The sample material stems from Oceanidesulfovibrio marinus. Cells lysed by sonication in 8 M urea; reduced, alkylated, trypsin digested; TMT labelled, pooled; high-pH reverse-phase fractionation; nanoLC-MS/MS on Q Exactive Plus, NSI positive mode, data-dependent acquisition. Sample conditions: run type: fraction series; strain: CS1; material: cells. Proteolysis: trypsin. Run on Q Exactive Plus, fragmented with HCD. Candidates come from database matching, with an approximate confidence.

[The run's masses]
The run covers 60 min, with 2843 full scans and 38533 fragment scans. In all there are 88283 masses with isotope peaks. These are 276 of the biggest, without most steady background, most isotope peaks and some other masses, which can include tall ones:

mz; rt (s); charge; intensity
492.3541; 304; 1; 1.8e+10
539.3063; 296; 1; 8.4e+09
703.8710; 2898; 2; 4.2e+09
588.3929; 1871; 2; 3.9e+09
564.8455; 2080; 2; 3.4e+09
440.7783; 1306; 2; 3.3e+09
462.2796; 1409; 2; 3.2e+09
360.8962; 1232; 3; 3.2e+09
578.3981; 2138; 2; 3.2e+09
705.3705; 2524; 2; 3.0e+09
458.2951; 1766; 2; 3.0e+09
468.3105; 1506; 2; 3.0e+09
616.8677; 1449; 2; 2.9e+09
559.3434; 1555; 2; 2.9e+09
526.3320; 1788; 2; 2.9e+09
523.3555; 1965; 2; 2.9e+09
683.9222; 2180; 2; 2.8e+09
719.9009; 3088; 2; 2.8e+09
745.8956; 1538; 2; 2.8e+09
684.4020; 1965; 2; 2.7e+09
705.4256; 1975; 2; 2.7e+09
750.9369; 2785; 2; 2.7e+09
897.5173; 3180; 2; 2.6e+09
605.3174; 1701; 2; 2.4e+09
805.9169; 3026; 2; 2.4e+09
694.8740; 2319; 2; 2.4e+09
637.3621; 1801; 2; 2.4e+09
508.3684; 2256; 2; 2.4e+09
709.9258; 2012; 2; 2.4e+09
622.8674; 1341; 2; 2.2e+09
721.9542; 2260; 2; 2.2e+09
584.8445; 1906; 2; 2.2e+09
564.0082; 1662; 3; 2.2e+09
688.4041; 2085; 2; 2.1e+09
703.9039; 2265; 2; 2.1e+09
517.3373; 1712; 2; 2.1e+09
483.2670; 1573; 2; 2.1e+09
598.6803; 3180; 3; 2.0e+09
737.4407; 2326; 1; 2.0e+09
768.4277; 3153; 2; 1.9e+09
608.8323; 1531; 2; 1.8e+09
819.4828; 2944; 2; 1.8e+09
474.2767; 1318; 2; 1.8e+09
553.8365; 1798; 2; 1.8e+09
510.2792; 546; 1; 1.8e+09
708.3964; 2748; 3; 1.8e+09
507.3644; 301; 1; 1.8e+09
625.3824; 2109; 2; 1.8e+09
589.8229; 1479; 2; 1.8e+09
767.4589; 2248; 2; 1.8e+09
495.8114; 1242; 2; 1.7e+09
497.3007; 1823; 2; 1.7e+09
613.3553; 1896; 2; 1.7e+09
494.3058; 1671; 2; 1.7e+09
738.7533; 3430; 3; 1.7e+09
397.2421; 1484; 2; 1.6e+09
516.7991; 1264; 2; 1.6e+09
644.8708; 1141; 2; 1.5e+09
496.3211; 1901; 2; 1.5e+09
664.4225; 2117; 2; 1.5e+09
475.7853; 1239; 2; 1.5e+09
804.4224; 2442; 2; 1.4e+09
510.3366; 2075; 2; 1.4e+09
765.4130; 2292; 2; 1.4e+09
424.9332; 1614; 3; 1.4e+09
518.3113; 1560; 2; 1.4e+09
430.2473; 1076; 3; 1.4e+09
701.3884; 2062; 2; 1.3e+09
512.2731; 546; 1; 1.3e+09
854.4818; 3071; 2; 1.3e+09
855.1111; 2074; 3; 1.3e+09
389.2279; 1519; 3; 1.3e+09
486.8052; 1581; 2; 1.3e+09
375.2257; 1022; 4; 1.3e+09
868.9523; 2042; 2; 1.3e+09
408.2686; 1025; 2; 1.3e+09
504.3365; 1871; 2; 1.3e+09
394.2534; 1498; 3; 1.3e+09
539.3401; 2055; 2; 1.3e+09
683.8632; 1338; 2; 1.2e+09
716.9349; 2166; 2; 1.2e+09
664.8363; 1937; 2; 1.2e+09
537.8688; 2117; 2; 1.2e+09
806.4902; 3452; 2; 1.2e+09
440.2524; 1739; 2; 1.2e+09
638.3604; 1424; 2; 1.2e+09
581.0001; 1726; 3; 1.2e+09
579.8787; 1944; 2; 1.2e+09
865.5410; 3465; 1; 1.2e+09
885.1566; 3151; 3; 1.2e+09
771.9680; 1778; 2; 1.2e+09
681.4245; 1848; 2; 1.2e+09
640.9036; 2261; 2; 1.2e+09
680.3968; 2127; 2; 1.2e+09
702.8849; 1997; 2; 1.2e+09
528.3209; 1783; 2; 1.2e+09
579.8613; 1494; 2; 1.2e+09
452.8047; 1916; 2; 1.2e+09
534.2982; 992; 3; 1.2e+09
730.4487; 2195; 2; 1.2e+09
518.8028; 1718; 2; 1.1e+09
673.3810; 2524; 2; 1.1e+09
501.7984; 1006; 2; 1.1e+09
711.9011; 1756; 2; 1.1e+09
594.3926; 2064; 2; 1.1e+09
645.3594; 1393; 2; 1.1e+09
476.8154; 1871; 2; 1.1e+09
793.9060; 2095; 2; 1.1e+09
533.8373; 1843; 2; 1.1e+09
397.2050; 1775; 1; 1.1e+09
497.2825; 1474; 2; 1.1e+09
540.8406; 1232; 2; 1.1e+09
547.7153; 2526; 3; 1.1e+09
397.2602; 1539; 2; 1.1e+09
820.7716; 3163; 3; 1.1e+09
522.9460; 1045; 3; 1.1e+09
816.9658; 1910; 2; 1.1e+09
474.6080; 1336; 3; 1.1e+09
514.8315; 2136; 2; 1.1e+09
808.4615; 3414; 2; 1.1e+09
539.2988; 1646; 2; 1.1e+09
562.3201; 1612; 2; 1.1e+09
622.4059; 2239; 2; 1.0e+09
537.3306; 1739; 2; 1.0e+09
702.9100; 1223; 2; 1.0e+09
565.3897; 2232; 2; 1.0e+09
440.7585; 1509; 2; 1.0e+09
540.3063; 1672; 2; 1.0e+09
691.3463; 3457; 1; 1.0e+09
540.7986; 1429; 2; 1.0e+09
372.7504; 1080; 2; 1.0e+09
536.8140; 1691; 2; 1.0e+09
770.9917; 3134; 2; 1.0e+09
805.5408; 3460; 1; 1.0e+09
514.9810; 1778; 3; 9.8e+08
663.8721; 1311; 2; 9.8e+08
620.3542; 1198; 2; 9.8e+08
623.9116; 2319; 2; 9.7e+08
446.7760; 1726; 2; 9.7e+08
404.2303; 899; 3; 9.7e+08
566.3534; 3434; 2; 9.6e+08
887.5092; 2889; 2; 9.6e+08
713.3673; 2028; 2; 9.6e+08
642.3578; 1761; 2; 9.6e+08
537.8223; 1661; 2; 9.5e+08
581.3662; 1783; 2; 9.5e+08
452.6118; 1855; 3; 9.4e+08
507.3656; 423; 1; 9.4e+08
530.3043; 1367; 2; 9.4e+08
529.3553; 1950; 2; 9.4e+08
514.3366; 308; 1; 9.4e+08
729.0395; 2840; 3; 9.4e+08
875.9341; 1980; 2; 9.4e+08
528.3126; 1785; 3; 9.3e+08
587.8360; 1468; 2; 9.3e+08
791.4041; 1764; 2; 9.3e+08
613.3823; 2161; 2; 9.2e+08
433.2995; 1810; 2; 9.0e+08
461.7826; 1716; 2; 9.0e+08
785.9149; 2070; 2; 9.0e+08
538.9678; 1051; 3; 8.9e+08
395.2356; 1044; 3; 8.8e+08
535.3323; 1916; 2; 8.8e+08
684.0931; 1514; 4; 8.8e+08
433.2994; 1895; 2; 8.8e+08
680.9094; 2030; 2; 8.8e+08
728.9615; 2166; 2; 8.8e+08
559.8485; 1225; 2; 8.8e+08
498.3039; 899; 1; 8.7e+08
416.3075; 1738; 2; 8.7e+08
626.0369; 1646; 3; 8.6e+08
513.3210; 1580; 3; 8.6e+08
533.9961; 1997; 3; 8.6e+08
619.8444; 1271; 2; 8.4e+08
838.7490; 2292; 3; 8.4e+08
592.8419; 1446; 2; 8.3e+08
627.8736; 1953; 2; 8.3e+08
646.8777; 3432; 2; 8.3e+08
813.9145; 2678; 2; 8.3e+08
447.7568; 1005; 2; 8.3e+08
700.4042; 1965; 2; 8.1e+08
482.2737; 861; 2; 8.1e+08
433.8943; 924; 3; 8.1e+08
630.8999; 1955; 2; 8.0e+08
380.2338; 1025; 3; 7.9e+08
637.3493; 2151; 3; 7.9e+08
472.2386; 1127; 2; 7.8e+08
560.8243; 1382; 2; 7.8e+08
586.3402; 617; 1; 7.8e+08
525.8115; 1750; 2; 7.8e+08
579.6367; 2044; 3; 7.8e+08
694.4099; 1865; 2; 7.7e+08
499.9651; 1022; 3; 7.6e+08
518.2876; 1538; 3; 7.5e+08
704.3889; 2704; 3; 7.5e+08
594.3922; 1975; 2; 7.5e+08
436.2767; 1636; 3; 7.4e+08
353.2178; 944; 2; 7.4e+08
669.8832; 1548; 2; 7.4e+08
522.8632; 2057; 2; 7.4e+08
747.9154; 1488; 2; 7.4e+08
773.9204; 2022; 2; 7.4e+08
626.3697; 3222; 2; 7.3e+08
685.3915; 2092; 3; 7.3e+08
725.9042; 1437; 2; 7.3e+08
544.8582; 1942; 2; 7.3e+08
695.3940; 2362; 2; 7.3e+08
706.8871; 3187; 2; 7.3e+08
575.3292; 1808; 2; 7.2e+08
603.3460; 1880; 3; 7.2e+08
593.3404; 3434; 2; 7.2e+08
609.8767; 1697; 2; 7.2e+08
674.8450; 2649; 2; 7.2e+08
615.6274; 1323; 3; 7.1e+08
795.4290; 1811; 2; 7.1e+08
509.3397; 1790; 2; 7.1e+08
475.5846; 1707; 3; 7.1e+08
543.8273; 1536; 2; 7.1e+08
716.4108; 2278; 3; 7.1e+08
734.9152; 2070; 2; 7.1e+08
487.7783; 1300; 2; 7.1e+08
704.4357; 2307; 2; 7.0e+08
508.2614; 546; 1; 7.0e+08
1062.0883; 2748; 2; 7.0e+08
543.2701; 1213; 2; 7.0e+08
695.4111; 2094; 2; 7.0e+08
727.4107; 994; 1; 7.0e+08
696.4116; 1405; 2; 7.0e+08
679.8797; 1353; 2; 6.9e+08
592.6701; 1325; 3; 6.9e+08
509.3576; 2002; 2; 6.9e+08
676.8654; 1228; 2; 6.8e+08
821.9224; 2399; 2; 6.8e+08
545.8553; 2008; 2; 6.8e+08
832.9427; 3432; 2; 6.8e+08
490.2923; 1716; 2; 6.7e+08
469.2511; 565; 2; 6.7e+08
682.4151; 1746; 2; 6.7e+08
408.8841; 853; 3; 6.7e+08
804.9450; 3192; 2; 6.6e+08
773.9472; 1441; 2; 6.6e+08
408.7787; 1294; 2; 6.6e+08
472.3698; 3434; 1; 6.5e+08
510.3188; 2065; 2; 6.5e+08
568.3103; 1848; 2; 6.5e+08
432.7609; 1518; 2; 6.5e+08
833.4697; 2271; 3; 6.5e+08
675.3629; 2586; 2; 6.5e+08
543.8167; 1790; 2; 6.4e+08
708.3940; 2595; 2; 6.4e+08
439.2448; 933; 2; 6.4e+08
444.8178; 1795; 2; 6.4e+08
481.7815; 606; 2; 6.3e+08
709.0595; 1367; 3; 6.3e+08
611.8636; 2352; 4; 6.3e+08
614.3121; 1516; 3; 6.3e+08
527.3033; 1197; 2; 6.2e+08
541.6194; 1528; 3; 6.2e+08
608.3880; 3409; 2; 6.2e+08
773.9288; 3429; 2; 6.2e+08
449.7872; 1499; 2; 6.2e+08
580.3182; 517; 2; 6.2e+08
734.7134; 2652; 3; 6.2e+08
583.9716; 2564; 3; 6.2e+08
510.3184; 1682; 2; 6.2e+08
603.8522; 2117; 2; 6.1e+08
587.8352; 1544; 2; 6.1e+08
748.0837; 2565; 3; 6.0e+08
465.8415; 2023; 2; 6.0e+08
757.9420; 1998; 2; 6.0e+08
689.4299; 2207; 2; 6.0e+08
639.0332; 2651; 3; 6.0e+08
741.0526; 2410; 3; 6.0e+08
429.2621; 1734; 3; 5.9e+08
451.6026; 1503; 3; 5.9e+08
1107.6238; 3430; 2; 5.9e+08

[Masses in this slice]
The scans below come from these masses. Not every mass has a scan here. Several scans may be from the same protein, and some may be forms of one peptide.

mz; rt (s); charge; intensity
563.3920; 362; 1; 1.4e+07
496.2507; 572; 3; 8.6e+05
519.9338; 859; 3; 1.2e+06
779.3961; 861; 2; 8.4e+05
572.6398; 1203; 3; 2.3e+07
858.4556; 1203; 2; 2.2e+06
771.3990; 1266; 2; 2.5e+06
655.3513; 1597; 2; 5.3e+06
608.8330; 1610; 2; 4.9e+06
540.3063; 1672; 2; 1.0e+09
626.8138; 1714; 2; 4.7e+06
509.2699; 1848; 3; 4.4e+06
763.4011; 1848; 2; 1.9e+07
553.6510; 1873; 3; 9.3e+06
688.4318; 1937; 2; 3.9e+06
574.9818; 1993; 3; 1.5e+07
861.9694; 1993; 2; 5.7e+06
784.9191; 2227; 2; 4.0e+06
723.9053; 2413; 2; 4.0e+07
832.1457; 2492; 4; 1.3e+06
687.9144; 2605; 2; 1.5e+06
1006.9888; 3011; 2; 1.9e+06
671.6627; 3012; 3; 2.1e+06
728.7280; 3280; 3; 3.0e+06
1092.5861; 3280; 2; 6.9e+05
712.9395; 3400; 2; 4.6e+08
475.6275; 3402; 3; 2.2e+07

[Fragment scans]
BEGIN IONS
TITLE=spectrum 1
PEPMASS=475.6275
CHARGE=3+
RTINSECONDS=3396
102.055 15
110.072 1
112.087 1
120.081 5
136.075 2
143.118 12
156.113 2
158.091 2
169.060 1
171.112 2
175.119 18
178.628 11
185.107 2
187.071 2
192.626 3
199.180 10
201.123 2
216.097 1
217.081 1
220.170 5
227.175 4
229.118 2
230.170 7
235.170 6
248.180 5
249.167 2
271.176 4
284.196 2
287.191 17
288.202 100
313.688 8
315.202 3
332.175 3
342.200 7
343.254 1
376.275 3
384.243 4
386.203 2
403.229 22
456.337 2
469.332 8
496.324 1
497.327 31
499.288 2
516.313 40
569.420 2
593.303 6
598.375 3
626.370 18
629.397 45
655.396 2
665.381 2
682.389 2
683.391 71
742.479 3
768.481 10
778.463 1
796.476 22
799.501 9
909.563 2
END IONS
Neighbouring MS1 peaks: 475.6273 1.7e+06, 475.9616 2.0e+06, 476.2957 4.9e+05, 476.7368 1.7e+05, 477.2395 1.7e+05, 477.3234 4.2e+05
Labelled peaks: 175.119 y1 +R, 288.202 y2 +L, 403.229 y3 +D, 516.313 y4 +L, 629.397 y5 +I, 315.202 y5²⁺, 742.479 y6 +I, 799.501 y7 +G, 287.191 b1 +(+229.16)-G, 384.243 b2 +P, 497.327 b3 +L, 626.370 b4 +E, 683.391 b5 +G, 796.476 b6 +I, 909.563 b7 +I, 158.091 y1-NH3, 271.176 y2-NH3, 386.203 y3-NH3, 499.288 y4-NH3, 665.381 b5-H2O, 778.463 b6-H2O, 469.332 a3, 598.375 a4, 655.396 a5, 768.481 a6, 143.118 int. GI-CO, 169.060 int. EG-H2O, 171.112 int. GI, 187.071 int. EG, 199.180 int. II-CO, 201.123 int. LD-CO, 227.175 int. II, 229.118 int. LD, 284.196 int. GII, 342.200 int. ILD, 102.055 immonium E, 112.087 immonium R-NH3, 230.170 whole tag
Matches:
  (+229.16)-GPLEGIILDLR (99%)
From: S41 family peptidase (E8L03_06145, A0ABX6NFZ7)

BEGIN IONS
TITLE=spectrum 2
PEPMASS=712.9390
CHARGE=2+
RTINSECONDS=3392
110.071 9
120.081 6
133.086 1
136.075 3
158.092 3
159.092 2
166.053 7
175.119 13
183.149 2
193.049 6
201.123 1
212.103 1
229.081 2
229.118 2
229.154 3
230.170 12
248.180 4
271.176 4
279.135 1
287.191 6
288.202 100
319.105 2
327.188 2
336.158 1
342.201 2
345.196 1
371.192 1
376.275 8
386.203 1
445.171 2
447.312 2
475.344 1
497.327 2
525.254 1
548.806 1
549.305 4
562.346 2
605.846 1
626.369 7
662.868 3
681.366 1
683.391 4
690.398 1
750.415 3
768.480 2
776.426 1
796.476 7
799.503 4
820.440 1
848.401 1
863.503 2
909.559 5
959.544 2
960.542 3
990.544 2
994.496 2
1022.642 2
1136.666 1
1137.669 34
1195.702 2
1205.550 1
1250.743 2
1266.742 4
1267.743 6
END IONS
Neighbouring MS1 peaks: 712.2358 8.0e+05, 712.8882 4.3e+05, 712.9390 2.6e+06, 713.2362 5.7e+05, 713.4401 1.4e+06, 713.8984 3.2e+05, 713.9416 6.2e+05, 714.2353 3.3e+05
Same neutral mass as scan 1, in a different charge state and at about the same time. The peaks in common include scan 1's b3, b4, b5, b6, b7, y1, y2 and y7.
Labelled peaks: 175.119 y1 +R, 288.202 y2 +L, 799.503 y7, 287.191 b1 +(+229.16)-G, 497.327 b3 +PL, 626.369 b4 +E, 683.391 b5 +G, 796.476 b6 +I, 909.559 b7 +I, 1022.642 b8 +L, 1137.669 b9 +D, 1250.743 b10 +L, 158.092 y1-NH3, 271.176 y2-NH3, 386.203 y3-NH3, 768.480 a6, 201.123 int. LD-CO, 229.118 int. LD, 342.201 int. ILD, 230.170 whole tag
Matches:
  (+229.16)-GPLEGIILDLR (99%)
From: S41 family peptidase (E8L03_06145, A0ABX6NFZ7)

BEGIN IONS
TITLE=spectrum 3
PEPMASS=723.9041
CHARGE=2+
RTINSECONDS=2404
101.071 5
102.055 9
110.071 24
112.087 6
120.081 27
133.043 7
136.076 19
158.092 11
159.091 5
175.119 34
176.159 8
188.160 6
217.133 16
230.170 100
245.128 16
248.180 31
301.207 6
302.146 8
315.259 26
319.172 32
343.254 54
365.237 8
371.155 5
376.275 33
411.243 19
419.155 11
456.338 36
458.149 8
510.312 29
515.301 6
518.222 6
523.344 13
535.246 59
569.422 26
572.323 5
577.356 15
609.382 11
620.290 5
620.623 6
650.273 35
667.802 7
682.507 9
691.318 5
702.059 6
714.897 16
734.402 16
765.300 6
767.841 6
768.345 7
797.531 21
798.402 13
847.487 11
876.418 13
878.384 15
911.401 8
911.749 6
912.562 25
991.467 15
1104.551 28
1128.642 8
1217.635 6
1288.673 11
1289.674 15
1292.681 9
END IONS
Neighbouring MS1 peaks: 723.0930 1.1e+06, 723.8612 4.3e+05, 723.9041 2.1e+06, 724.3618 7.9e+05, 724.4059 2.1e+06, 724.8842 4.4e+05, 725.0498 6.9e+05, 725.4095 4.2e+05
Labelled peaks: 175.119 y1 +R, 319.172 y3 +GS, 535.246 y5 +SE, 650.273 y6 +D, 765.300 y7 +D, 878.384 y8 +I, 991.467 y9 +I, 1104.551 y10 +L, 343.254 b1 +(+229.16)-I, 456.338 b2 +L, 569.422 b3 +I, 682.507 b4 +I, 797.531 b5 +D, 912.562 b6 +D, 1128.642 b8 +SE, 158.092 y1-NH3, 302.146 y3-NH3, 518.222 y5-NH3, 315.259 a1, 714.897 prec-H2O²⁺, 102.055 immonium E, 112.087 immonium R-NH3, 230.170 whole tag
Matches:
  (+229.16)-ILIIDDSEGSR (99%)
From: diguanylate cyclase (DQK91_11710, A0A6P1ZJF7)

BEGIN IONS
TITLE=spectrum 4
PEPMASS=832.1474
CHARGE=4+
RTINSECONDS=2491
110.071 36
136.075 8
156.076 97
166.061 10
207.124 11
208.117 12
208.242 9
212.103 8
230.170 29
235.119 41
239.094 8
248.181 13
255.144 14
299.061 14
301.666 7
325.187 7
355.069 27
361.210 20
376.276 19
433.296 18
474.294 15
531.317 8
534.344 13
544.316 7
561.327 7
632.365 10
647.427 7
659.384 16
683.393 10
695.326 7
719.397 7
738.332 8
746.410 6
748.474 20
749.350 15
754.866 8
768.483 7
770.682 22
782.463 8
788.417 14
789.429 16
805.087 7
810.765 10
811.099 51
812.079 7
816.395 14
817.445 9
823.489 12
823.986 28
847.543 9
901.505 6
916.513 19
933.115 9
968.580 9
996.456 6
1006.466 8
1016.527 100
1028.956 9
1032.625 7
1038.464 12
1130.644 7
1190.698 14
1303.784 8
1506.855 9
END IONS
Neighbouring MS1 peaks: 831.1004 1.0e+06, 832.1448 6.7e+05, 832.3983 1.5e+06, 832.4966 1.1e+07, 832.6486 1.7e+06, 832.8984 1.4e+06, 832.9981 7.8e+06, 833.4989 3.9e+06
Labelled peaks: 156.076 y1 +H, 255.144 y2 +V, 754.866 y10²⁺, 1038.464 y15²⁺, 738.332 y16³⁺ +H, 770.682 y17³⁺ +P, 531.317 b3 +(+229.16)-GML, 788.417 b5 +QE, 901.505 b6 +L, 1016.527 b7 +D, 1006.466 y15-CH4SO²⁺, 110.071 immonium H, 136.075 immonium Y, 230.170 whole tag
Matches:
  (+229.16)-GMLQELDPHSAYMDK(+229.16)EEFSEM(+15.99)QVH (85%)
From: S41 family peptidase (E8L03_06145, A0ABX6NFZ7)

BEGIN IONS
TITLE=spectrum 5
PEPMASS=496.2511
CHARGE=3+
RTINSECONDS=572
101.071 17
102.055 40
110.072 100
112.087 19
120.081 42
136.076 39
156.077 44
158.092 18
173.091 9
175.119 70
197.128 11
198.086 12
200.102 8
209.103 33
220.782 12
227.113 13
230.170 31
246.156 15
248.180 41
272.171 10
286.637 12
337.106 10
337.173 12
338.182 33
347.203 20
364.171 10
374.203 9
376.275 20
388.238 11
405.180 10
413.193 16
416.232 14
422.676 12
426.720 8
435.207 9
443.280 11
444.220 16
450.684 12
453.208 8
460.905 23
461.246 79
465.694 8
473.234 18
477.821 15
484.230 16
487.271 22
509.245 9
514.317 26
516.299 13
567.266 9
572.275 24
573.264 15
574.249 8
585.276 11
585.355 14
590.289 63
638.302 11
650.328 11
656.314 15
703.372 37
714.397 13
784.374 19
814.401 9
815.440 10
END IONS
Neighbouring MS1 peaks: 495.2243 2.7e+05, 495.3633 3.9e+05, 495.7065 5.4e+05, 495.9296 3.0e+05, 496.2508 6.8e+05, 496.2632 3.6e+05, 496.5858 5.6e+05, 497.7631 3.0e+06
Labelled peaks: 175.119 y1 +R, 246.156 y2 +A, 347.203 y3 +T, 461.246 y4 +N, 590.289 y5 +E, 703.372 y6 +L, 413.193 b3 +FQH, 484.230 b4 +A, 585.276 b5 +T, 656.314 b6 +A, 784.374 b7 +Q, 158.092 y1-NH3, 444.220 y4-NH3, 572.275 y5-H2O, 573.264 y5-NH3, 814.401 y7-NH3, 567.266 b5-H2O, 638.302 b6-H2O, 173.091 int. AT, 200.102 int. AQ, 209.103 int. HA, 101.071 immonium Q, 102.055 immonium E, 110.072 immonium H, 112.087 immonium R-NH3, 120.081 immonium F
Matches:
  FQHATAQLENTAR (99%)
From: Large ribosomal subunit protein uL29 (rpmC, A0A6P1ZGC1)

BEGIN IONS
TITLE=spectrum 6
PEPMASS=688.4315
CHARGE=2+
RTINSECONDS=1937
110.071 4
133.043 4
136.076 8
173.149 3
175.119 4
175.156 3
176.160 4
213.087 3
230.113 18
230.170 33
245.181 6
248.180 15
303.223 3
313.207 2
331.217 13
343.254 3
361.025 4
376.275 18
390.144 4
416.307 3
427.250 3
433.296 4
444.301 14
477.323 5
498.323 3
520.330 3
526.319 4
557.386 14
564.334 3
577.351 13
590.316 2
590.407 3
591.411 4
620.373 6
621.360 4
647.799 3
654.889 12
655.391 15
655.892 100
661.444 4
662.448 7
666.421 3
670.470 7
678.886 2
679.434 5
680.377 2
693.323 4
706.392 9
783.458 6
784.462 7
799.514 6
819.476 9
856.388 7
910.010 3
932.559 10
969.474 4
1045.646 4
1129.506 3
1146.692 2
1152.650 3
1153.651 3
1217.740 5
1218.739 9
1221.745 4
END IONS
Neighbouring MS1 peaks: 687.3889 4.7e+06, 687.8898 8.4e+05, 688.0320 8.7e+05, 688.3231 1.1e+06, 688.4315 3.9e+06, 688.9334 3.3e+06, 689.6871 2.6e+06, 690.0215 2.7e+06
Labelled peaks: 376.275 y1 +K(+229.16), 433.296 y2 +G, 520.330 y3 +S, 577.351 y4 +G, 706.392 y5 +E, 819.476 y6 +I, 932.559 y7 +I, 1045.646 y8 +I, 331.217 b1 +(+229.16)-T, 444.301 b2 +I, 557.386 b3 +I, 670.470 b4 +I, 799.514 b5 +E, 303.223 a1, 416.307 a2, 230.170 whole tag
Matches:
  (+229.16)-TIIIEGSGK(+229.16) (99%)
From: Phosphohydrolase (DQK91_17515, A0A6P1ZFT3)

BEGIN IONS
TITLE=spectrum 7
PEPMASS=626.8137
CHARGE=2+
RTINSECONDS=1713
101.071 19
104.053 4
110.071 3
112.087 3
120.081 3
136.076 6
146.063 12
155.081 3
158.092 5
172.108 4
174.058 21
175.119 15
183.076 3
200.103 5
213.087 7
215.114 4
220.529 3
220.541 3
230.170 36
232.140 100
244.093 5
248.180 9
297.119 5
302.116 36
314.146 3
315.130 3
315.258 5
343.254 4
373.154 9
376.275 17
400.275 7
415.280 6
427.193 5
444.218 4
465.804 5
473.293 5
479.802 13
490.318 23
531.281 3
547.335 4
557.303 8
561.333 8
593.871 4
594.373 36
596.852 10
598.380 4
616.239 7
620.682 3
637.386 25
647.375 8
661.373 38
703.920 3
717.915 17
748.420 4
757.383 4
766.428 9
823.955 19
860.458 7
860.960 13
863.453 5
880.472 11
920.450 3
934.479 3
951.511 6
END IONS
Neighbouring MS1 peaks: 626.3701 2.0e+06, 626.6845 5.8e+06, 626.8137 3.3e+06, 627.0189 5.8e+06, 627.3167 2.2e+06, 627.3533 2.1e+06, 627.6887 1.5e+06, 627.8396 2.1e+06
Labelled peaks: 376.275 y1 +K(+229.16), 490.318 y2 +N, 637.386 y3 +F, 766.428 y4 +E, 880.472 y5 +N, 951.511 y6 +A, 174.058 b1 +(+42.01)-M, 302.116 b2 +Q, 373.154 b3 +A, 616.239 b5 +NE, 473.293 y2-NH3, 748.420 y4-H2O, 863.453 y5-NH3, 934.479 y6-NH3, 531.281 y7-H2O²⁺, 146.063 a1, 297.119 int. ANE-H2O, 314.146 int. QAN, 315.130 int. ANE, 101.071 immonium Q, 104.053 immonium M, 120.081 immonium F, 230.170 whole tag
Matches:
  (+42.01)-MQANEFNK(+229.16) (99%)
From: Large ribosomal subunit protein uL29 (rpmC, A0A6P1ZGC1)
Likely interfering peptide: (+229.16)-IK(+229.16)EEYAELPDGR/3 at m/z 626.68, with 175.119 y1, 232.140 y2, 444.218 y4, 557.303 y5, 757.383 y7, 920.450 y8

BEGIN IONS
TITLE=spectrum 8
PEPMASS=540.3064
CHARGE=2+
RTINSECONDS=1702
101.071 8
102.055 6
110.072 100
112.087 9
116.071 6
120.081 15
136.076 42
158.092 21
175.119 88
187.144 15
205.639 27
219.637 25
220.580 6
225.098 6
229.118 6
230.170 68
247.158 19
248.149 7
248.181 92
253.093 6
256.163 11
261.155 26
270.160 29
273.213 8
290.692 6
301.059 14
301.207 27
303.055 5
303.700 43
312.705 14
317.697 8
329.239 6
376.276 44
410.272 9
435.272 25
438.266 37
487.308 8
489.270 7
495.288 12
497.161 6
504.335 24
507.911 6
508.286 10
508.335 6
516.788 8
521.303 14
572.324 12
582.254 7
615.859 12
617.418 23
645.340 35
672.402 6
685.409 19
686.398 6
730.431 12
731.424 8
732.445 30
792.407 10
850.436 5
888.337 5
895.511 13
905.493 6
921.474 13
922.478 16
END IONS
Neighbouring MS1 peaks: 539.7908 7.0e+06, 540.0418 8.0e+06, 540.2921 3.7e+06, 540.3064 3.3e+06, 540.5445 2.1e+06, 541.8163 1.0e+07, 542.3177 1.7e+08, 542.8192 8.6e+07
Labelled peaks: 175.119 y1 +R, 435.272 y3 +FL, 301.207 b1 +(+229.16)-A, 645.340 b5, 792.407 b6 +F, 905.493 b7 +L, 158.092 y1-NH3, 273.213 a1, 112.087 immonium R-NH3, 120.081 immonium F, 230.170 whole tag
Matches:
  (+229.16)-AGATDFLR (35%)
From: diguanylate cyclase (DQK91_11710, A0A6P1ZJF7), if the peptide is right

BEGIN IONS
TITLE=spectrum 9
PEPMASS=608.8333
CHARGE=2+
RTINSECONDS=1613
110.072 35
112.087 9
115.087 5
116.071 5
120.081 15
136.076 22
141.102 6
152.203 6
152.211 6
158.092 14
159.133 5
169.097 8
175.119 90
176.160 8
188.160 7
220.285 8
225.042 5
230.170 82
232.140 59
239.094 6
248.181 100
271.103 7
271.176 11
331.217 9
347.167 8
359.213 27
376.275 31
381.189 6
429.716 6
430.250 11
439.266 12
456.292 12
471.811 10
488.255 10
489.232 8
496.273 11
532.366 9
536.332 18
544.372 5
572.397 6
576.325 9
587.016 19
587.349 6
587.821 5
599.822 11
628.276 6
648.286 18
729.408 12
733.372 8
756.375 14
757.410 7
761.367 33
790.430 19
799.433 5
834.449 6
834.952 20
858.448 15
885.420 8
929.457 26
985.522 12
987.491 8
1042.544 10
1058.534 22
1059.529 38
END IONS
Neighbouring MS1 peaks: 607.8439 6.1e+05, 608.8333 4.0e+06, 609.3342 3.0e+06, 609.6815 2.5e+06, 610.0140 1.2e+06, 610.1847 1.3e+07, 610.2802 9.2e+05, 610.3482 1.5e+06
Labelled peaks: 175.119 y1 +R, 456.292 y4 +PAI, 729.408 y6 +C(+57.02)L, 858.448 y7 +E, 359.213 b1 +(+229.16)-E, 488.255 b2 +E, 648.286 b3 +C(+57.02), 761.367 b4 +L, 929.457 b6 +PA, 1042.544 b7 +I, 158.092 y1-NH3, 271.176 y2-NH3, 439.266 y4-NH3, 331.217 a1, 733.372 a4, 599.822 prec-H2O²⁺, 112.087 immonium R-NH3, 230.170 whole tag
Matches:
  (+229.16)-EEC(+57.02)LPAIR (99%)
From: Bacteriophage CI repressor (E8L03_17960, A0ABX6NJC8)

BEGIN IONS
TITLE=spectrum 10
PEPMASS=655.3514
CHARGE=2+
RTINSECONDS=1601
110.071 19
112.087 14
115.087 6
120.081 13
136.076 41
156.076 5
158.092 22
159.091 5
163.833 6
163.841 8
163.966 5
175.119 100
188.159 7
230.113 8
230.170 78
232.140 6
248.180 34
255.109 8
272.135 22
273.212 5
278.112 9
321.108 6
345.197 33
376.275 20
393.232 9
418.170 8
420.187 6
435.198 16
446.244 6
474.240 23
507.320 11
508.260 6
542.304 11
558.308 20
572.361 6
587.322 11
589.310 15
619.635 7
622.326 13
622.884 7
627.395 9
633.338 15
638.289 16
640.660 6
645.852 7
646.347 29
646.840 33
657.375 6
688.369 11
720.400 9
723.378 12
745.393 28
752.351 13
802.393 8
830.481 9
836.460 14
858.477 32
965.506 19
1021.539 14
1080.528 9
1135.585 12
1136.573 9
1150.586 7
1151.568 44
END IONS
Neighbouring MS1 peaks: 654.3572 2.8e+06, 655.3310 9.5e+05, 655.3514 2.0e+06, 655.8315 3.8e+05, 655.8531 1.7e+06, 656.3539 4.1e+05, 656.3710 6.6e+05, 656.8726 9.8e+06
Labelled peaks: 175.119 y1 +R, 622.326 y5, 723.378 y6 +T, 836.460 y7 +L, 965.506 y8 +E, 345.197 b1 +(+229.16)-D, 474.240 b2 +E, 587.322 b3 +L, 688.369 b4 +T, 745.393 b5 +G, 858.477 b6 +I, 1021.539 b7 +Y, 1135.585 b8 +N, 158.092 y1-NH3, 272.135 y2-NH3, 435.198 y3-NH3, 446.244 a2, 830.481 a6, 646.347 prec-H2O²⁺, 646.840 prec-NH3²⁺, 278.112 int. YN, 112.087 immonium R-NH3, 136.076 immonium Y, 230.170 whole tag
Matches:
  (+229.16)-DELTGIYNR (99%)
From: diguanylate cyclase (DQK91_11710, A0A6P1ZJF7)

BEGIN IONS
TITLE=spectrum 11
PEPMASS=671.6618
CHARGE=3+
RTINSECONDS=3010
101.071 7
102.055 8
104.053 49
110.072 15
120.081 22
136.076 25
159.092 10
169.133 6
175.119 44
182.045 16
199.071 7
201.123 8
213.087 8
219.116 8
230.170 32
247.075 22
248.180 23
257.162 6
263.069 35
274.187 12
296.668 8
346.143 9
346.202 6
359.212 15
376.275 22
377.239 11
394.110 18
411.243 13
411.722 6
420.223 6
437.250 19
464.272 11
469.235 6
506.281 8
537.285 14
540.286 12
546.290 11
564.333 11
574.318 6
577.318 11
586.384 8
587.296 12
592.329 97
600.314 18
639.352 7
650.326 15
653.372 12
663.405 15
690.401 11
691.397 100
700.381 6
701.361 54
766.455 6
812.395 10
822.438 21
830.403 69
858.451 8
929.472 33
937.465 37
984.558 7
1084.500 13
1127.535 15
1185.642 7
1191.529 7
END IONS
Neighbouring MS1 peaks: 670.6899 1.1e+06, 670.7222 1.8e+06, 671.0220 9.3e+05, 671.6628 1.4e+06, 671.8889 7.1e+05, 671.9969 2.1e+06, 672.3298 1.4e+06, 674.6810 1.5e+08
Labelled peaks: 175.119 y1 +R, 274.187 y2 +V, 437.250 y3 +Y, 600.314 y4 +Y, 701.361 y5 +T, 830.403 y6 +E, 929.472 y7 +V, 1191.529 y9 +DM(+15.99), 377.239 b1 +(+229.16)-F, 464.272 b2 +S, 592.329 b3 +Q, 691.397 b4 +V, 822.438 b5 +M, 937.465 b6 +D, 1084.500 b7 +M(+15.99), 257.162 y2-NH3, 420.223 y3-NH3, 812.395 y6-H2O, 1127.535 y9-CH4SO, 574.318 b3-H2O, 564.333 a3, 663.405 a4, 650.326 prec-CH4SO³⁺, 247.075 int. MD, 263.069 int. DM(+15.99), 346.143 int. VMD, 394.110 int. MDM(+15.99), 101.071 immonium Q, 102.055 immonium E, 104.053 immonium M, 120.081 immonium F, 136.076 immonium Y, 230.170 whole tag
Matches:
  (+229.16)-FSQVMDM(+15.99)VETYYVR (99%)
From: S41 family peptidase (E8L03_06145, A0ABX6NFZ7)

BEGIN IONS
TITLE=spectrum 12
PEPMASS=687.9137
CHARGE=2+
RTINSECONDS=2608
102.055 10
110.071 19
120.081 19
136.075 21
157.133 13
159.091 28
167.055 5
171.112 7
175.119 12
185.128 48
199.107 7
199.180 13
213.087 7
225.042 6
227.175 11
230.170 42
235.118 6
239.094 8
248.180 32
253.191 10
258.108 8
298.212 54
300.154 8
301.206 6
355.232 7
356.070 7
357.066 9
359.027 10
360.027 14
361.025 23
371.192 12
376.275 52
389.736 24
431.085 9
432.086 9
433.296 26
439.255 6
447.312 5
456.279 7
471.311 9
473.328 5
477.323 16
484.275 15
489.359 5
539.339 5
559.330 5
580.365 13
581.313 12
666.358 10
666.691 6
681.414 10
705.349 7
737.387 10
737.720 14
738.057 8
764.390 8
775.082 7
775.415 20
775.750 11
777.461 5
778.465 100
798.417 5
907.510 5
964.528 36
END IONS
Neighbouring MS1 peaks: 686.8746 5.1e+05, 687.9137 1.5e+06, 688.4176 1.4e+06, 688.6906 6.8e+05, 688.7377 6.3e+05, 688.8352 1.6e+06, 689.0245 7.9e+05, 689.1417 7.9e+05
Labelled peaks: 376.275 y1 +K(+229.16), 433.296 y2 +G, 580.365 y3 +F, 681.414 y4 +T, 778.465 y5 +P, 389.736 y5²⁺, 907.510 y6 +E, 964.528 y7 +G, 185.128 b2 +AL, 298.212 b3 +L, 157.133 a2, 171.112 int. IG, 199.107 int. PT, 199.180 int. LL-CO, 227.175 int. LL, 300.154 int. IGE, 102.055 immonium E, 120.081 immonium F, 230.170 whole tag
Matches:
  ALLIGEPTFGK(+229.16) (99%)
From: S41 family peptidase (E8L03_06145, A0ABX6NFZ7)

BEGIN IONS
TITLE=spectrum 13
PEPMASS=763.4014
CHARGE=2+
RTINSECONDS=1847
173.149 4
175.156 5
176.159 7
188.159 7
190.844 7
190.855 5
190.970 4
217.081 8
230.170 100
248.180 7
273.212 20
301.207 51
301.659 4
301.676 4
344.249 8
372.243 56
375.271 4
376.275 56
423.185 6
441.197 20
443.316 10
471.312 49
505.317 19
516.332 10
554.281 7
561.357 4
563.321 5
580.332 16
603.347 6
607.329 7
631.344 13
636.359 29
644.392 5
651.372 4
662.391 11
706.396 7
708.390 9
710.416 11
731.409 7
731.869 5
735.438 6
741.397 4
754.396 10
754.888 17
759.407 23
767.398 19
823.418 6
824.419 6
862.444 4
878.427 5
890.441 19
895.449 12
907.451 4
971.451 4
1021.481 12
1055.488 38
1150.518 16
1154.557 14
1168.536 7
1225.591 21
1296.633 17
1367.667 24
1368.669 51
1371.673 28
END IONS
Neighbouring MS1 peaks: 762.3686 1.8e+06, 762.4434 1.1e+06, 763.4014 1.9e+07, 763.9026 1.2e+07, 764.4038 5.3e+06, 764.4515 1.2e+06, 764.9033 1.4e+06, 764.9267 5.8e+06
Labelled peaks: 376.275 y1 +K(+229.16), 505.317 y2 +E, 636.359 y3 +M, 767.398 y4 +M, 895.449 y5 +Q, 1055.488 y6 +C(+57.02), 1154.557 y7 +V, 1225.591 y8 +A, 301.207 b1 +(+229.16)-A, 372.243 b2 +A, 471.312 b3 +V, 631.344 b4 +C(+57.02), 759.407 b5 +Q, 890.441 b6 +M, 1021.481 b7 +M, 1150.518 b8 +E, 878.427 y5-NH3, 741.397 b5-H2O, 273.212 a1, 344.249 a2, 443.316 a3, 603.347 a4, 731.409 a5, 862.444 a6, 754.396 prec-H2O²⁺, 754.888 prec-NH3²⁺, 230.170 whole tag
Matches:
  (+229.16)-AAVC(+57.02)QMMEK(+229.16) (99%)
From: Uncharacterized protein (E8L03_10730, A0ABX6NGN4)

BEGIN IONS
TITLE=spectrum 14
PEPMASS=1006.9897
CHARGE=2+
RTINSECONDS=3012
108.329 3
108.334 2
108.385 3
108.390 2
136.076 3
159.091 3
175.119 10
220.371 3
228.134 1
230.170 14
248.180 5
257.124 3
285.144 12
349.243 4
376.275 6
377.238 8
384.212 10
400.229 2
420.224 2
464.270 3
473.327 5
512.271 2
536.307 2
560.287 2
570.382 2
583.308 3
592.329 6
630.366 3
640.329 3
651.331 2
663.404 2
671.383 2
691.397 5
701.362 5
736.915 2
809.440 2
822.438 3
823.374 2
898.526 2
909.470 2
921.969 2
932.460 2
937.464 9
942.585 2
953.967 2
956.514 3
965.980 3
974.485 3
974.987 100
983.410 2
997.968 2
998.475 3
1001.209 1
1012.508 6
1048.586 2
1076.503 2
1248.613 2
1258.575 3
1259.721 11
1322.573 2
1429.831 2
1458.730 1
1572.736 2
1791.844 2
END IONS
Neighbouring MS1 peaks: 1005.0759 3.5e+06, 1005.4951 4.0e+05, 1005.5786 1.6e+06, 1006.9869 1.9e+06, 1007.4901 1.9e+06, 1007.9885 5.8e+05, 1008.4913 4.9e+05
The same neutral mass as scan 11, in a different charge state and at about the same time. Shared peaks include scan 11's b1, b2, b3, b4, b5, b6, y1 and y5.
Labelled peaks: 175.119 y1 +R, 701.362 y5, 1076.503 y8 +M(+15.99)VE, 1322.573 y10 +MD, 377.238 b1 +(+229.16)-F, 464.270 b2 +S, 592.329 b3 +Q, 691.397 b4 +V, 822.438 b5 +M, 937.464 b6 +D, 420.224 y3-NH3, 1012.508 y8-CH4SO, 1258.575 y10-CH4SO, 1572.736 y13-CH4SO, 1248.613 b9-CH4SO, 349.243 a1, 663.404 a4, 909.470 a6, 974.987 prec-CH4SO²⁺, 998.475 prec-NH3²⁺, 136.076 immonium Y, 230.170 whole tag
Matches:
  (+229.16)-FSQVMDM(+15.99)VETYYVR (99%)
From: S41 family peptidase (E8L03_06145, A0ABX6NFZ7)

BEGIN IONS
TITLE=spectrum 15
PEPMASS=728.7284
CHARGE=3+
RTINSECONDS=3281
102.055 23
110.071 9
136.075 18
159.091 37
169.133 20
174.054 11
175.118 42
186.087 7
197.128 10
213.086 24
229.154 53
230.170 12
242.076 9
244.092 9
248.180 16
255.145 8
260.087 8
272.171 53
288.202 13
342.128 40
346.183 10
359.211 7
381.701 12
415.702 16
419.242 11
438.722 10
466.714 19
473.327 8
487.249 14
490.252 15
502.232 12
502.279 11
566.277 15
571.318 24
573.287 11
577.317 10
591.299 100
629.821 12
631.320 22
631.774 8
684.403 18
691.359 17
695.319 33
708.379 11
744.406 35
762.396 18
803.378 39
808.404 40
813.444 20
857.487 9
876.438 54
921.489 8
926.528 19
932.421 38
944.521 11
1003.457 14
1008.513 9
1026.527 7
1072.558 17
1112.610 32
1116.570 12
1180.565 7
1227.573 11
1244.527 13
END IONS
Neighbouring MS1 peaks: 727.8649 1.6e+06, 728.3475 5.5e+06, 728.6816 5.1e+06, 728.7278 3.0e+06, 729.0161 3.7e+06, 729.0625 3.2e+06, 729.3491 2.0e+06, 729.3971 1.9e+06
Labelled peaks: 175.118 y1 +R, 272.171 y2 +P, 571.318 y5 +GLE, 684.403 y6 +L, 813.444 y7 +E, 926.528 y8 +L, 1112.610 y9 +W, 577.317 b3 +(+229.16)-SPY, 691.359 b4 +N, 762.396 b5 +A, 876.438 b6 +N, 1072.558 b8 +PV, 255.145 y2-NH3, 102.055 immonium E, 136.075 immonium Y, 159.091 immonium W, 230.170 whole tag
Matches:
  (+229.16)-SPYNANPVWLELGLEPR (99%)
From: Bacteriophage CI repressor (E8L03_17960, A0ABX6NJC8)
Likely interfering peptide: (+229.16)-EMTPDEAGDSLLEM(+15.99)MLR/3 at m/z 728.35, with 288.202 y2, 419.242 y3, 490.252 b2, 566.277 y4, 591.299 b3, 695.319 y5, 803.378 b5, 808.404 y6, 921.489 y7, 932.421 b6, 1003.457 b7, 1008.513 y8, 1180.565 y10

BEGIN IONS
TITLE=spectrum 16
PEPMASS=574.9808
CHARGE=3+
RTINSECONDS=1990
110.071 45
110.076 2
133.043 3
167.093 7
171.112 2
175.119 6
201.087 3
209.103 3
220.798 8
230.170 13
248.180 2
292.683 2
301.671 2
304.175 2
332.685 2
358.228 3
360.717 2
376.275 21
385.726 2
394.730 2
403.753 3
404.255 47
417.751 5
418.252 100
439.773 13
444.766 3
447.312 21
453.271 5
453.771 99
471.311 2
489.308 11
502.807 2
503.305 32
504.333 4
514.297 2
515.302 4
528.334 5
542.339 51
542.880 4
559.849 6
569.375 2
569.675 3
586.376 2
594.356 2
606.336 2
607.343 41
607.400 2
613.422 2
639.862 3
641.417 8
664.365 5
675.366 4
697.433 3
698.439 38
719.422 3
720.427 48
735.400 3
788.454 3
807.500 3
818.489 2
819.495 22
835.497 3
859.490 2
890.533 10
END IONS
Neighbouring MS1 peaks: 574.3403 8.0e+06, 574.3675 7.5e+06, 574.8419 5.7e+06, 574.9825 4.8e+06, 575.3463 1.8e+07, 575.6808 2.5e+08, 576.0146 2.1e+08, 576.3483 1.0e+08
Labelled peaks: 376.275 y1 +K(+229.16), 504.333 y2 +Q, 664.365 y3 +C(+57.02), 332.685 y3²⁺, 735.400 y4 +A, 675.366 b4, 788.454 b5 +L, 859.490 b6 +A, 133.043 immonium C(cam), 230.170 whole tag
Matches:
  (+229.16)-ALC(+57.02)TLAEAC(+57.02)QK(+229.16) (90%)
From: diguanylate cyclase (DQK91_11710, A0A6P1ZJF7)
Likely interfering peptide: (+229.16)-QLGLGHAVLC(+57.02)AK(+229.16)/3 at m/z 575.68, with 447.312 y2, 471.311 b2, 528.334 b3, 607.343 y3, 641.417 b4, 698.439 b5, 720.427 y4, 819.495 y5, 835.497 b6, 890.533 y6

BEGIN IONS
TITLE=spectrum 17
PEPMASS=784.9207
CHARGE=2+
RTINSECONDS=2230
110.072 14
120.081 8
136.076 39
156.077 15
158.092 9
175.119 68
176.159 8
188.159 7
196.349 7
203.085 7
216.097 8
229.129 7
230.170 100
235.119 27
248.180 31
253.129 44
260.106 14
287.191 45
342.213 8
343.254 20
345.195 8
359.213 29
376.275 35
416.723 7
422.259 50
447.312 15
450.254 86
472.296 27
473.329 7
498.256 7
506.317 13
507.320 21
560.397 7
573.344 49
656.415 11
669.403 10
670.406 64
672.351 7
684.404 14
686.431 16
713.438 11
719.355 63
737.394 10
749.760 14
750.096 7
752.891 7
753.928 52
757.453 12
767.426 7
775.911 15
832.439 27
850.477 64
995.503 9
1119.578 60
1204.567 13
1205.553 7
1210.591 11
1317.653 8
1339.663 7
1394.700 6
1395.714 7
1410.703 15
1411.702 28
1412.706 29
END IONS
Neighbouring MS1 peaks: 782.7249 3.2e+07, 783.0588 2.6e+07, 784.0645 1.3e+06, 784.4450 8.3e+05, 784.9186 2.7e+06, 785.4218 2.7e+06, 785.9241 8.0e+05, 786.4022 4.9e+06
Labelled peaks: 175.119 y1 +R, 737.394 y6, 850.477 y7 +L, 1119.578 y10 +PGD, 287.191 b1 +(+229.16)-G, 450.254 b2 +Y, 719.355 b5 +PGD, 832.439 b6 +L, 995.503 b7 +Y, 1210.591 b9 +SQ, 158.092 y1-NH3, 229.129 y2-NH3, 342.213 y3-NH3, 422.259 a2, 775.911 prec-H2O²⁺, 136.076 immonium Y, 230.170 whole tag
Matches:
  (+229.16)-GYPGDLYSQLAR (99%)
From: V-type ATP synthase beta chain (atpB, A0A6P1ZFP9)

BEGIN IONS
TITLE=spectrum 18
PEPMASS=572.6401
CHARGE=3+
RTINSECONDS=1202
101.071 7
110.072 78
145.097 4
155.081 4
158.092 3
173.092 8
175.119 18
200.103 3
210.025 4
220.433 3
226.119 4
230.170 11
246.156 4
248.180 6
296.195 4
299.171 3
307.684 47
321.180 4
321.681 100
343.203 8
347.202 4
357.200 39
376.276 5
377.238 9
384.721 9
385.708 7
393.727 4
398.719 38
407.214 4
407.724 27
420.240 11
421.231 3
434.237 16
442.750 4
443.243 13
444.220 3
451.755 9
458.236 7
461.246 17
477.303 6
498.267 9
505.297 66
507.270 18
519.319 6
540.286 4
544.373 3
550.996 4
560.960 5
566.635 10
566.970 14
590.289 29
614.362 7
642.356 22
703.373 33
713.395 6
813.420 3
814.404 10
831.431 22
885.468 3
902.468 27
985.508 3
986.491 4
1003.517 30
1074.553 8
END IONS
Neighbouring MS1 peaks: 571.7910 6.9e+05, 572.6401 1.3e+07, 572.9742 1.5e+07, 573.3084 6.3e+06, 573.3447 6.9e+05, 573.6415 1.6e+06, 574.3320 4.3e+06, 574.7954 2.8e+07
Relative to scan 5, this peptide measures about 229.17 Da heavier. The peaks in common include scan 5's y1, y2, y3, y4, y5 and y6. Shifted by that mass: that scan's b3 to 642.356, b4 to 713.395.
Labelled peaks: 175.119 y1 +R, 246.156 y2 +A, 347.202 y3 +T, 461.246 y4 +N, 590.289 y5 +E, 703.373 y6 +L, 831.431 y7 +Q, 902.468 y8 +A, 1003.517 y9 +T, 1074.553 y10 +A, 377.238 b1 +(+229.16)-F, 505.297 b2 +Q, 642.356 b3 +H, 321.681 b3²⁺, 713.395 b4 +A, 357.200 b4²⁺, 407.724 b5²⁺ +T, 443.243 b6²⁺ +A, 507.270 b7²⁺ +Q, 158.092 y1-NH3, 444.220 y4-NH3, 813.420 y7-H2O, 814.404 y7-NH3, 407.214 y7-H2O²⁺, 985.508 y9-H2O, 986.491 y9-NH3, 398.719 b5-H2O²⁺, 434.237 b6-H2O²⁺, 498.267 b7-H2O²⁺, 477.303 a2, 614.362 a3, 566.635 prec-H2O³⁺, 145.097 int. AT-CO, 155.081 int. AT-H2O, 173.092 int. AT, 200.103 int. AQ, 101.071 immonium Q, 110.072 immonium H, 230.170 whole tag, 566.970 prec-H2O³⁺ iso1
Matches:
  (+229.16)-FQHATAQLENTAR (99%)
From: Large ribosomal subunit protein uL29 (rpmC, A0A6P1ZGC1)

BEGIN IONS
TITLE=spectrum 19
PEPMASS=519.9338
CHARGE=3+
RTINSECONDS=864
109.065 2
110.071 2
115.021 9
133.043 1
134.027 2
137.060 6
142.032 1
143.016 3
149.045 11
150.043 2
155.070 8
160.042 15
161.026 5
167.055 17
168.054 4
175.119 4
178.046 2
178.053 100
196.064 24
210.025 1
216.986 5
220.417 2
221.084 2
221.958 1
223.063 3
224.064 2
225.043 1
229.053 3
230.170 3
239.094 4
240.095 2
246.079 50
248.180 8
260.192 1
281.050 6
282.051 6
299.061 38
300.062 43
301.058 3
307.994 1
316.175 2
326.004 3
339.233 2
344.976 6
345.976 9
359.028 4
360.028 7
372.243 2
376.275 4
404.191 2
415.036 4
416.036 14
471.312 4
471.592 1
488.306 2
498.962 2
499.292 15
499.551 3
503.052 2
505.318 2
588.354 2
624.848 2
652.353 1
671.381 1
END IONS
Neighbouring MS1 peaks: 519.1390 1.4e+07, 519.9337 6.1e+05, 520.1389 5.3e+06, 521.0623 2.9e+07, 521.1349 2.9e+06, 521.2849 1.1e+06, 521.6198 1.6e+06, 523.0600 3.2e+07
Against scan 13, this peptide measures about 31.99 Da heavier. Shared peaks include that scan's b2, b3, y1 and y2.
Labelled peaks: 376.275 y1 +K(+229.16), 505.318 y2 +E, 652.353 y3 +M(+15.99), 372.243 b2 +(+229.16)-AA, 471.312 b3 +V, 588.354 y3-CH4SO, 133.043 immonium C(cam), 230.170 whole tag
Matches:
  (+229.16)-AAVC(+57.02)QM(+15.99)M(+15.99)EK(+229.16) (90%)
From: Uncharacterized protein (E8L03_10730, A0ABX6NGN4)

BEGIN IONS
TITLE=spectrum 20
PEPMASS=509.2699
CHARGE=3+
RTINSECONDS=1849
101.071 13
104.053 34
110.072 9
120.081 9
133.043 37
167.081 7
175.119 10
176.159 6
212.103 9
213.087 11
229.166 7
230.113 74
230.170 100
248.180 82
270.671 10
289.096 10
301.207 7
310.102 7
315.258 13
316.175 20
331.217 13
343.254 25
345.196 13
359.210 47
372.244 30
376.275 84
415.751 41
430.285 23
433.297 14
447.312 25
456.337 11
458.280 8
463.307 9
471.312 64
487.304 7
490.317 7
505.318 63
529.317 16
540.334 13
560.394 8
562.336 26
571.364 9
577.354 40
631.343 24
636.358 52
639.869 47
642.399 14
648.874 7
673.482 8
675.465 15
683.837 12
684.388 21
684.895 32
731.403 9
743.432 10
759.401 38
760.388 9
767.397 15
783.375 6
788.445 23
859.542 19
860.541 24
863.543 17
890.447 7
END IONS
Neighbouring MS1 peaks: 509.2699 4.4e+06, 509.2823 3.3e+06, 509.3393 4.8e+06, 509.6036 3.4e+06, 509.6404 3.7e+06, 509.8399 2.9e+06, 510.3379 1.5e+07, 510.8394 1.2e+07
The same neutral mass as scan 13, in a different charge state and at about the same time. Recurring here: scan 13's b3, b4, b5, b6, y1, y2, y3 and y4.
Labelled peaks: 376.275 y1 +K(+229.16), 505.318 y2 +E, 636.358 y3 +M, 767.397 y4 +M, 301.207 b1 +(+229.16)-A, 372.244 b2 +A, 471.312 b3 +V, 631.343 b4 +C(+57.02), 759.401 b5 +Q, 890.447 b6 +M, 487.304 y2-H2O, 731.403 a5, 101.071 immonium Q, 104.053 immonium M, 133.043 immonium C(cam), 230.170 whole tag
Matches:
  (+229.16)-AAVC(+57.02)QMMEK(+229.16) (99%)
From: Uncharacterized protein (E8L03_10730, A0ABX6NGN4)

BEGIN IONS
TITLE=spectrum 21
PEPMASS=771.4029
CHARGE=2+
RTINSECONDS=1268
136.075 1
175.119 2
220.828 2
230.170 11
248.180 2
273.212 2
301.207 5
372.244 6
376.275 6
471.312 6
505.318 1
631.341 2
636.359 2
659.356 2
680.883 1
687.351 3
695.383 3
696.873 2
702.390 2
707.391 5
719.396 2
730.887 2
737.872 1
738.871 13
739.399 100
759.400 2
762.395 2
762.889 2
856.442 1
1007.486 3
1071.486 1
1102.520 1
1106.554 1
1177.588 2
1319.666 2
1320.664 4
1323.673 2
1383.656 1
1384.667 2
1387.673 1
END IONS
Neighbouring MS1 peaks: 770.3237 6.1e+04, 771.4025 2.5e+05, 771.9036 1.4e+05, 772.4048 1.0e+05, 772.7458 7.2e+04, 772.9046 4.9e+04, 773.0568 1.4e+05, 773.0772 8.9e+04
Compared with scan 19, this peptide measures about 15.99 Da lighter. Recurring here: that scan's b2, b3, y1 and y2. Moved by the same mass: scan 19's y3 to 636.359.
Labelled peaks: 376.275 y1 +K(+229.16), 505.318 y2 +E, 636.359 y3 +M, 1071.486 y6 +C(+57.02)QM(+15.99), 301.207 b1 +(+229.16)-A, 372.244 b2 +A, 471.312 b3 +V, 631.341 b4 +C(+57.02), 759.400 b5 +Q, 719.396 y4-CH4SO, 1007.486 y6-CH4SO, 1106.554 y7-CH4SO, 1177.588 y8-CH4SO, 1102.520 b8-CH4SO, 273.212 a1, 739.399 prec-CH4SO²⁺, 762.395 prec-H2O²⁺, 762.889 prec-NH3²⁺, 230.170 whole tag
Matches:
  (+229.16)-AAVC(+57.02)QM(+15.99)MEK(+229.16) (95%)
From: Uncharacterized protein (E8L03_10730, A0ABX6NGN4)

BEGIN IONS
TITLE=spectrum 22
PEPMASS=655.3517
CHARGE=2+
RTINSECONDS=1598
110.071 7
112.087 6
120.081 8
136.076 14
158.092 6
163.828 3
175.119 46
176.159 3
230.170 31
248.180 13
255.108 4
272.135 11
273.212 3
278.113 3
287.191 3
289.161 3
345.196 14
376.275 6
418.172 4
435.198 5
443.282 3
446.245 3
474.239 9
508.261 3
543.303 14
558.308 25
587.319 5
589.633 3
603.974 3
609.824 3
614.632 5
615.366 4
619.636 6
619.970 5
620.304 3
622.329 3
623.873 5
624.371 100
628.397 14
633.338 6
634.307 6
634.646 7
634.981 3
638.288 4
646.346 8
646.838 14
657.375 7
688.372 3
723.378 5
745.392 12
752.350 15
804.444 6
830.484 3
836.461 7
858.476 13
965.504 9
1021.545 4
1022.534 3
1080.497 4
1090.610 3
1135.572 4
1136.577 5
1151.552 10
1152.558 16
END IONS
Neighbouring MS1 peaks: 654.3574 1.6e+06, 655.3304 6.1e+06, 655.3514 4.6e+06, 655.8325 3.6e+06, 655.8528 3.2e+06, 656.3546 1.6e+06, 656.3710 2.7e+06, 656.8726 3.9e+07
The same precursor as scan 10 and at about the same time. Recurring here: scan 10's b6, b7, b8, y1, y5, y6, y7 and y8.
Labelled peaks: 175.119 y1 +R, 289.161 y2 +N, 622.329 y5 +GIY, 723.378 y6 +T, 836.461 y7 +L, 965.504 y8 +E, 345.196 b1 +(+229.16)-D, 474.239 b2 +E, 587.319 b3 +L, 688.372 b4 +T, 745.392 b5 +G, 858.476 b6 +I, 1021.545 b7 +Y, 1135.572 b8 +N, 158.092 y1-NH3, 272.135 y2-NH3, 435.198 y3-NH3, 446.245 a2, 830.484 a6, 646.346 prec-H2O²⁺, 646.838 prec-NH3²⁺, 112.087 immonium R-NH3, 136.076 immonium Y, 230.170 whole tag, 1136.577 b8 iso1
Matches:
  (+229.16)-DELTGIYNR (99%)
From: diguanylate cyclase (DQK91_11710, A0A6P1ZJF7)
Likely interfering peptide: (+229.16)-GGVDVFGC(+57.02)NR/2 at m/z 655.33, with 443.282 b3, 558.308 b4, 657.375 b5, 752.350 y6, 804.444 b6

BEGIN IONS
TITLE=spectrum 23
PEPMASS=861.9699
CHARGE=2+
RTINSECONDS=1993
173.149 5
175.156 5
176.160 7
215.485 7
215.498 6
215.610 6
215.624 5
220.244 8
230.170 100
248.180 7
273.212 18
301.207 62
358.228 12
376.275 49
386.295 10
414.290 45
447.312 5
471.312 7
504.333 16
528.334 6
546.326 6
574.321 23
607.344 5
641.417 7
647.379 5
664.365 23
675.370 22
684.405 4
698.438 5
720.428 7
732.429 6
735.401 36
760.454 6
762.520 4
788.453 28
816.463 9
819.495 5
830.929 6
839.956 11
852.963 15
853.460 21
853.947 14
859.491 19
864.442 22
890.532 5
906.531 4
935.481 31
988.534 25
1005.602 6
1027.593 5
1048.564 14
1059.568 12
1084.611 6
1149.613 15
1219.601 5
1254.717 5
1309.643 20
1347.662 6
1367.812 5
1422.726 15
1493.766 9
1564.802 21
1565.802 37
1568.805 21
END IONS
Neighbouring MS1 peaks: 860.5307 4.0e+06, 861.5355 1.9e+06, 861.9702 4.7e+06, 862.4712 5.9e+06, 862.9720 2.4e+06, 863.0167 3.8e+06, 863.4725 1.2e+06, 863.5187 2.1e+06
The same neutral mass as scan 16, in a different charge state and at about the same time. Recurring here: scan 16's b4, b5, b6, y1, y2, y3 and y4.
Labelled peaks: 376.275 y1 +K(+229.16), 504.333 y2 +Q, 664.365 y3 +C(+57.02), 735.401 y4 +A, 864.442 y5 +E, 935.481 y6 +A, 1048.564 y7 +L, 1149.613 y8 +T, 1309.643 y9 +C(+57.02), 1422.726 y10 +L, 301.207 b1 +(+229.16)-A, 414.290 b2 +L, 574.321 b3 +C(+57.02), 675.370 b4 +T, 788.453 b5 +L, 859.491 b6 +A, 988.534 b7 +E, 1059.568 b8 +A, 1219.601 b9 +C(+57.02), 1347.662 b10 +Q, 273.212 a1, 386.295 a2, 546.326 a3, 647.379 a4, 760.454 a5, 852.963 prec-H2O²⁺, 853.460 prec-NH3²⁺, 230.170 whole tag
Matches:
  (+229.16)-ALC(+57.02)TLAEAC(+57.02)QK(+229.16) (99%)
From: diguanylate cyclase (DQK91_11710, A0A6P1ZJF7)

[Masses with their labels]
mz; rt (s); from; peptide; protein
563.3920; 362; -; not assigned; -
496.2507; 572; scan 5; FQHATAQLENTAR; rpmC
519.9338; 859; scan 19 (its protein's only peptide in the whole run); (+229.16)-AAVC(+57.02)QM(+15.99)M(+15.99)EK(+229.16); Uncharacterized protein (A0ABX6NGN4) (rests on one peptide)
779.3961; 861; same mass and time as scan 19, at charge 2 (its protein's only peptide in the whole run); (+229.16)-AAVC(+57.02)QM(+15.99)M(+15.99)EK(+229.16); Uncharacterized protein (A0ABX6NGN4) (rests on one peptide)
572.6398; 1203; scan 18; (+229.16)-FQHATAQLENTAR; rpmC
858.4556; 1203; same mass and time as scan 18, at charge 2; (+229.16)-FQHATAQLENTAR; rpmC
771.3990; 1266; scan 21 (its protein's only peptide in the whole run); (+229.16)-AAVC(+57.02)QM(+15.99)MEK(+229.16); Uncharacterized protein (A0ABX6NGN4) (rests on one peptide)
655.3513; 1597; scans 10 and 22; (+229.16)-DELTGIYNR; diguanylate cyclase (A0A6P1ZJF7)
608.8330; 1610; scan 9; (+229.16)-EEC(+57.02)LPAIR; Bacteriophage CI repressor (A0ABX6NJC8)
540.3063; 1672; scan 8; (+229.16)-AGATDFLR (only a guess); diguanylate cyclase (A0A6P1ZJF7), if the peptide is right
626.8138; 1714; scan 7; (+42.01)-MQANEFNK(+229.16); rpmC
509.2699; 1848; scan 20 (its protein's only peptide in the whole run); (+229.16)-AAVC(+57.02)QMMEK(+229.16); Uncharacterized protein (A0ABX6NGN4) (rests on one peptide)
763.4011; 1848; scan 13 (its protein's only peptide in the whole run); (+229.16)-AAVC(+57.02)QMMEK(+229.16); Uncharacterized protein (A0ABX6NGN4) (rests on one peptide)
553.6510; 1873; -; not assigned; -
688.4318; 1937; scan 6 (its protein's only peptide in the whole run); (+229.16)-TIIIEGSGK(+229.16); Phosphohydrolase (A0A6P1ZFT3) (rests on one peptide)
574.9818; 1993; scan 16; (+229.16)-ALC(+57.02)TLAEAC(+57.02)QK(+229.16); diguanylate cyclase (A0A6P1ZJF7)
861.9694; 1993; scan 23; (+229.16)-ALC(+57.02)TLAEAC(+57.02)QK(+229.16); diguanylate cyclase (A0A6P1ZJF7)
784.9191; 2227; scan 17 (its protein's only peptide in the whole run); (+229.16)-GYPGDLYSQLAR; atpB (rests on one peptide)
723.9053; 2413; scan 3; (+229.16)-ILIIDDSEGSR; diguanylate cyclase (A0A6P1ZJF7)
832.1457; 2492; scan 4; (+229.16)-GMLQELDPHSAYMDK(+229.16)EEFSEM(+15.99)QVH; S41 family peptidase (A0ABX6NFZ7)
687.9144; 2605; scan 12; ALLIGEPTFGK(+229.16); S41 family peptidase (A0ABX6NFZ7)
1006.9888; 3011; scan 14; (+229.16)-FSQVMDM(+15.99)VETYYVR; S41 family peptidase (A0ABX6NFZ7)
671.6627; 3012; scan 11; (+229.16)-FSQVMDM(+15.99)VETYYVR; S41 family peptidase (A0ABX6NFZ7)
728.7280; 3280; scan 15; (+229.16)-SPYNANPVWLELGLEPR; Bacteriophage CI repressor (A0ABX6NJC8)
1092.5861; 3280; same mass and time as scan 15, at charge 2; (+229.16)-SPYNANPVWLELGLEPR; Bacteriophage CI repressor (A0ABX6NJC8)
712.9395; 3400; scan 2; (+229.16)-GPLEGIILDLR; S41 family peptidase (A0ABX6NFZ7)
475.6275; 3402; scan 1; (+229.16)-GPLEGIILDLR; S41 family peptidase (A0ABX6NFZ7)

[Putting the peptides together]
- Scans 1, 2, 4, 11, 12 and 14: 4 peptides of S41 family peptidase (E8L03_06145, A0ABX6NFZ7). These scans cover residues 35-48, 62-85, 217-227 and 302-312 of its 419 residues.
- Scans 3, 10, 16, 22 and 23: 3 peptides of diguanylate cyclase (DQK91_11710, A0A6P1ZJF7). These scans cover residues 3-13, 163-171 and 217-227 of its 339 residues. Scan 8 may belong here too.
- Scans 5, 7 and 18: 2 peptides of Large ribosomal subunit protein uL29 (rpmC, A0A6P1ZGC1). These scans cover residues 1-8 and 30-42 of its 64 residues.
- Scans 9 and 15: 2 peptides of Bacteriophage CI repressor (E8L03_17960, A0ABX6NJC8). These scans cover residues 67-83 and 235-242 of its 259 residues.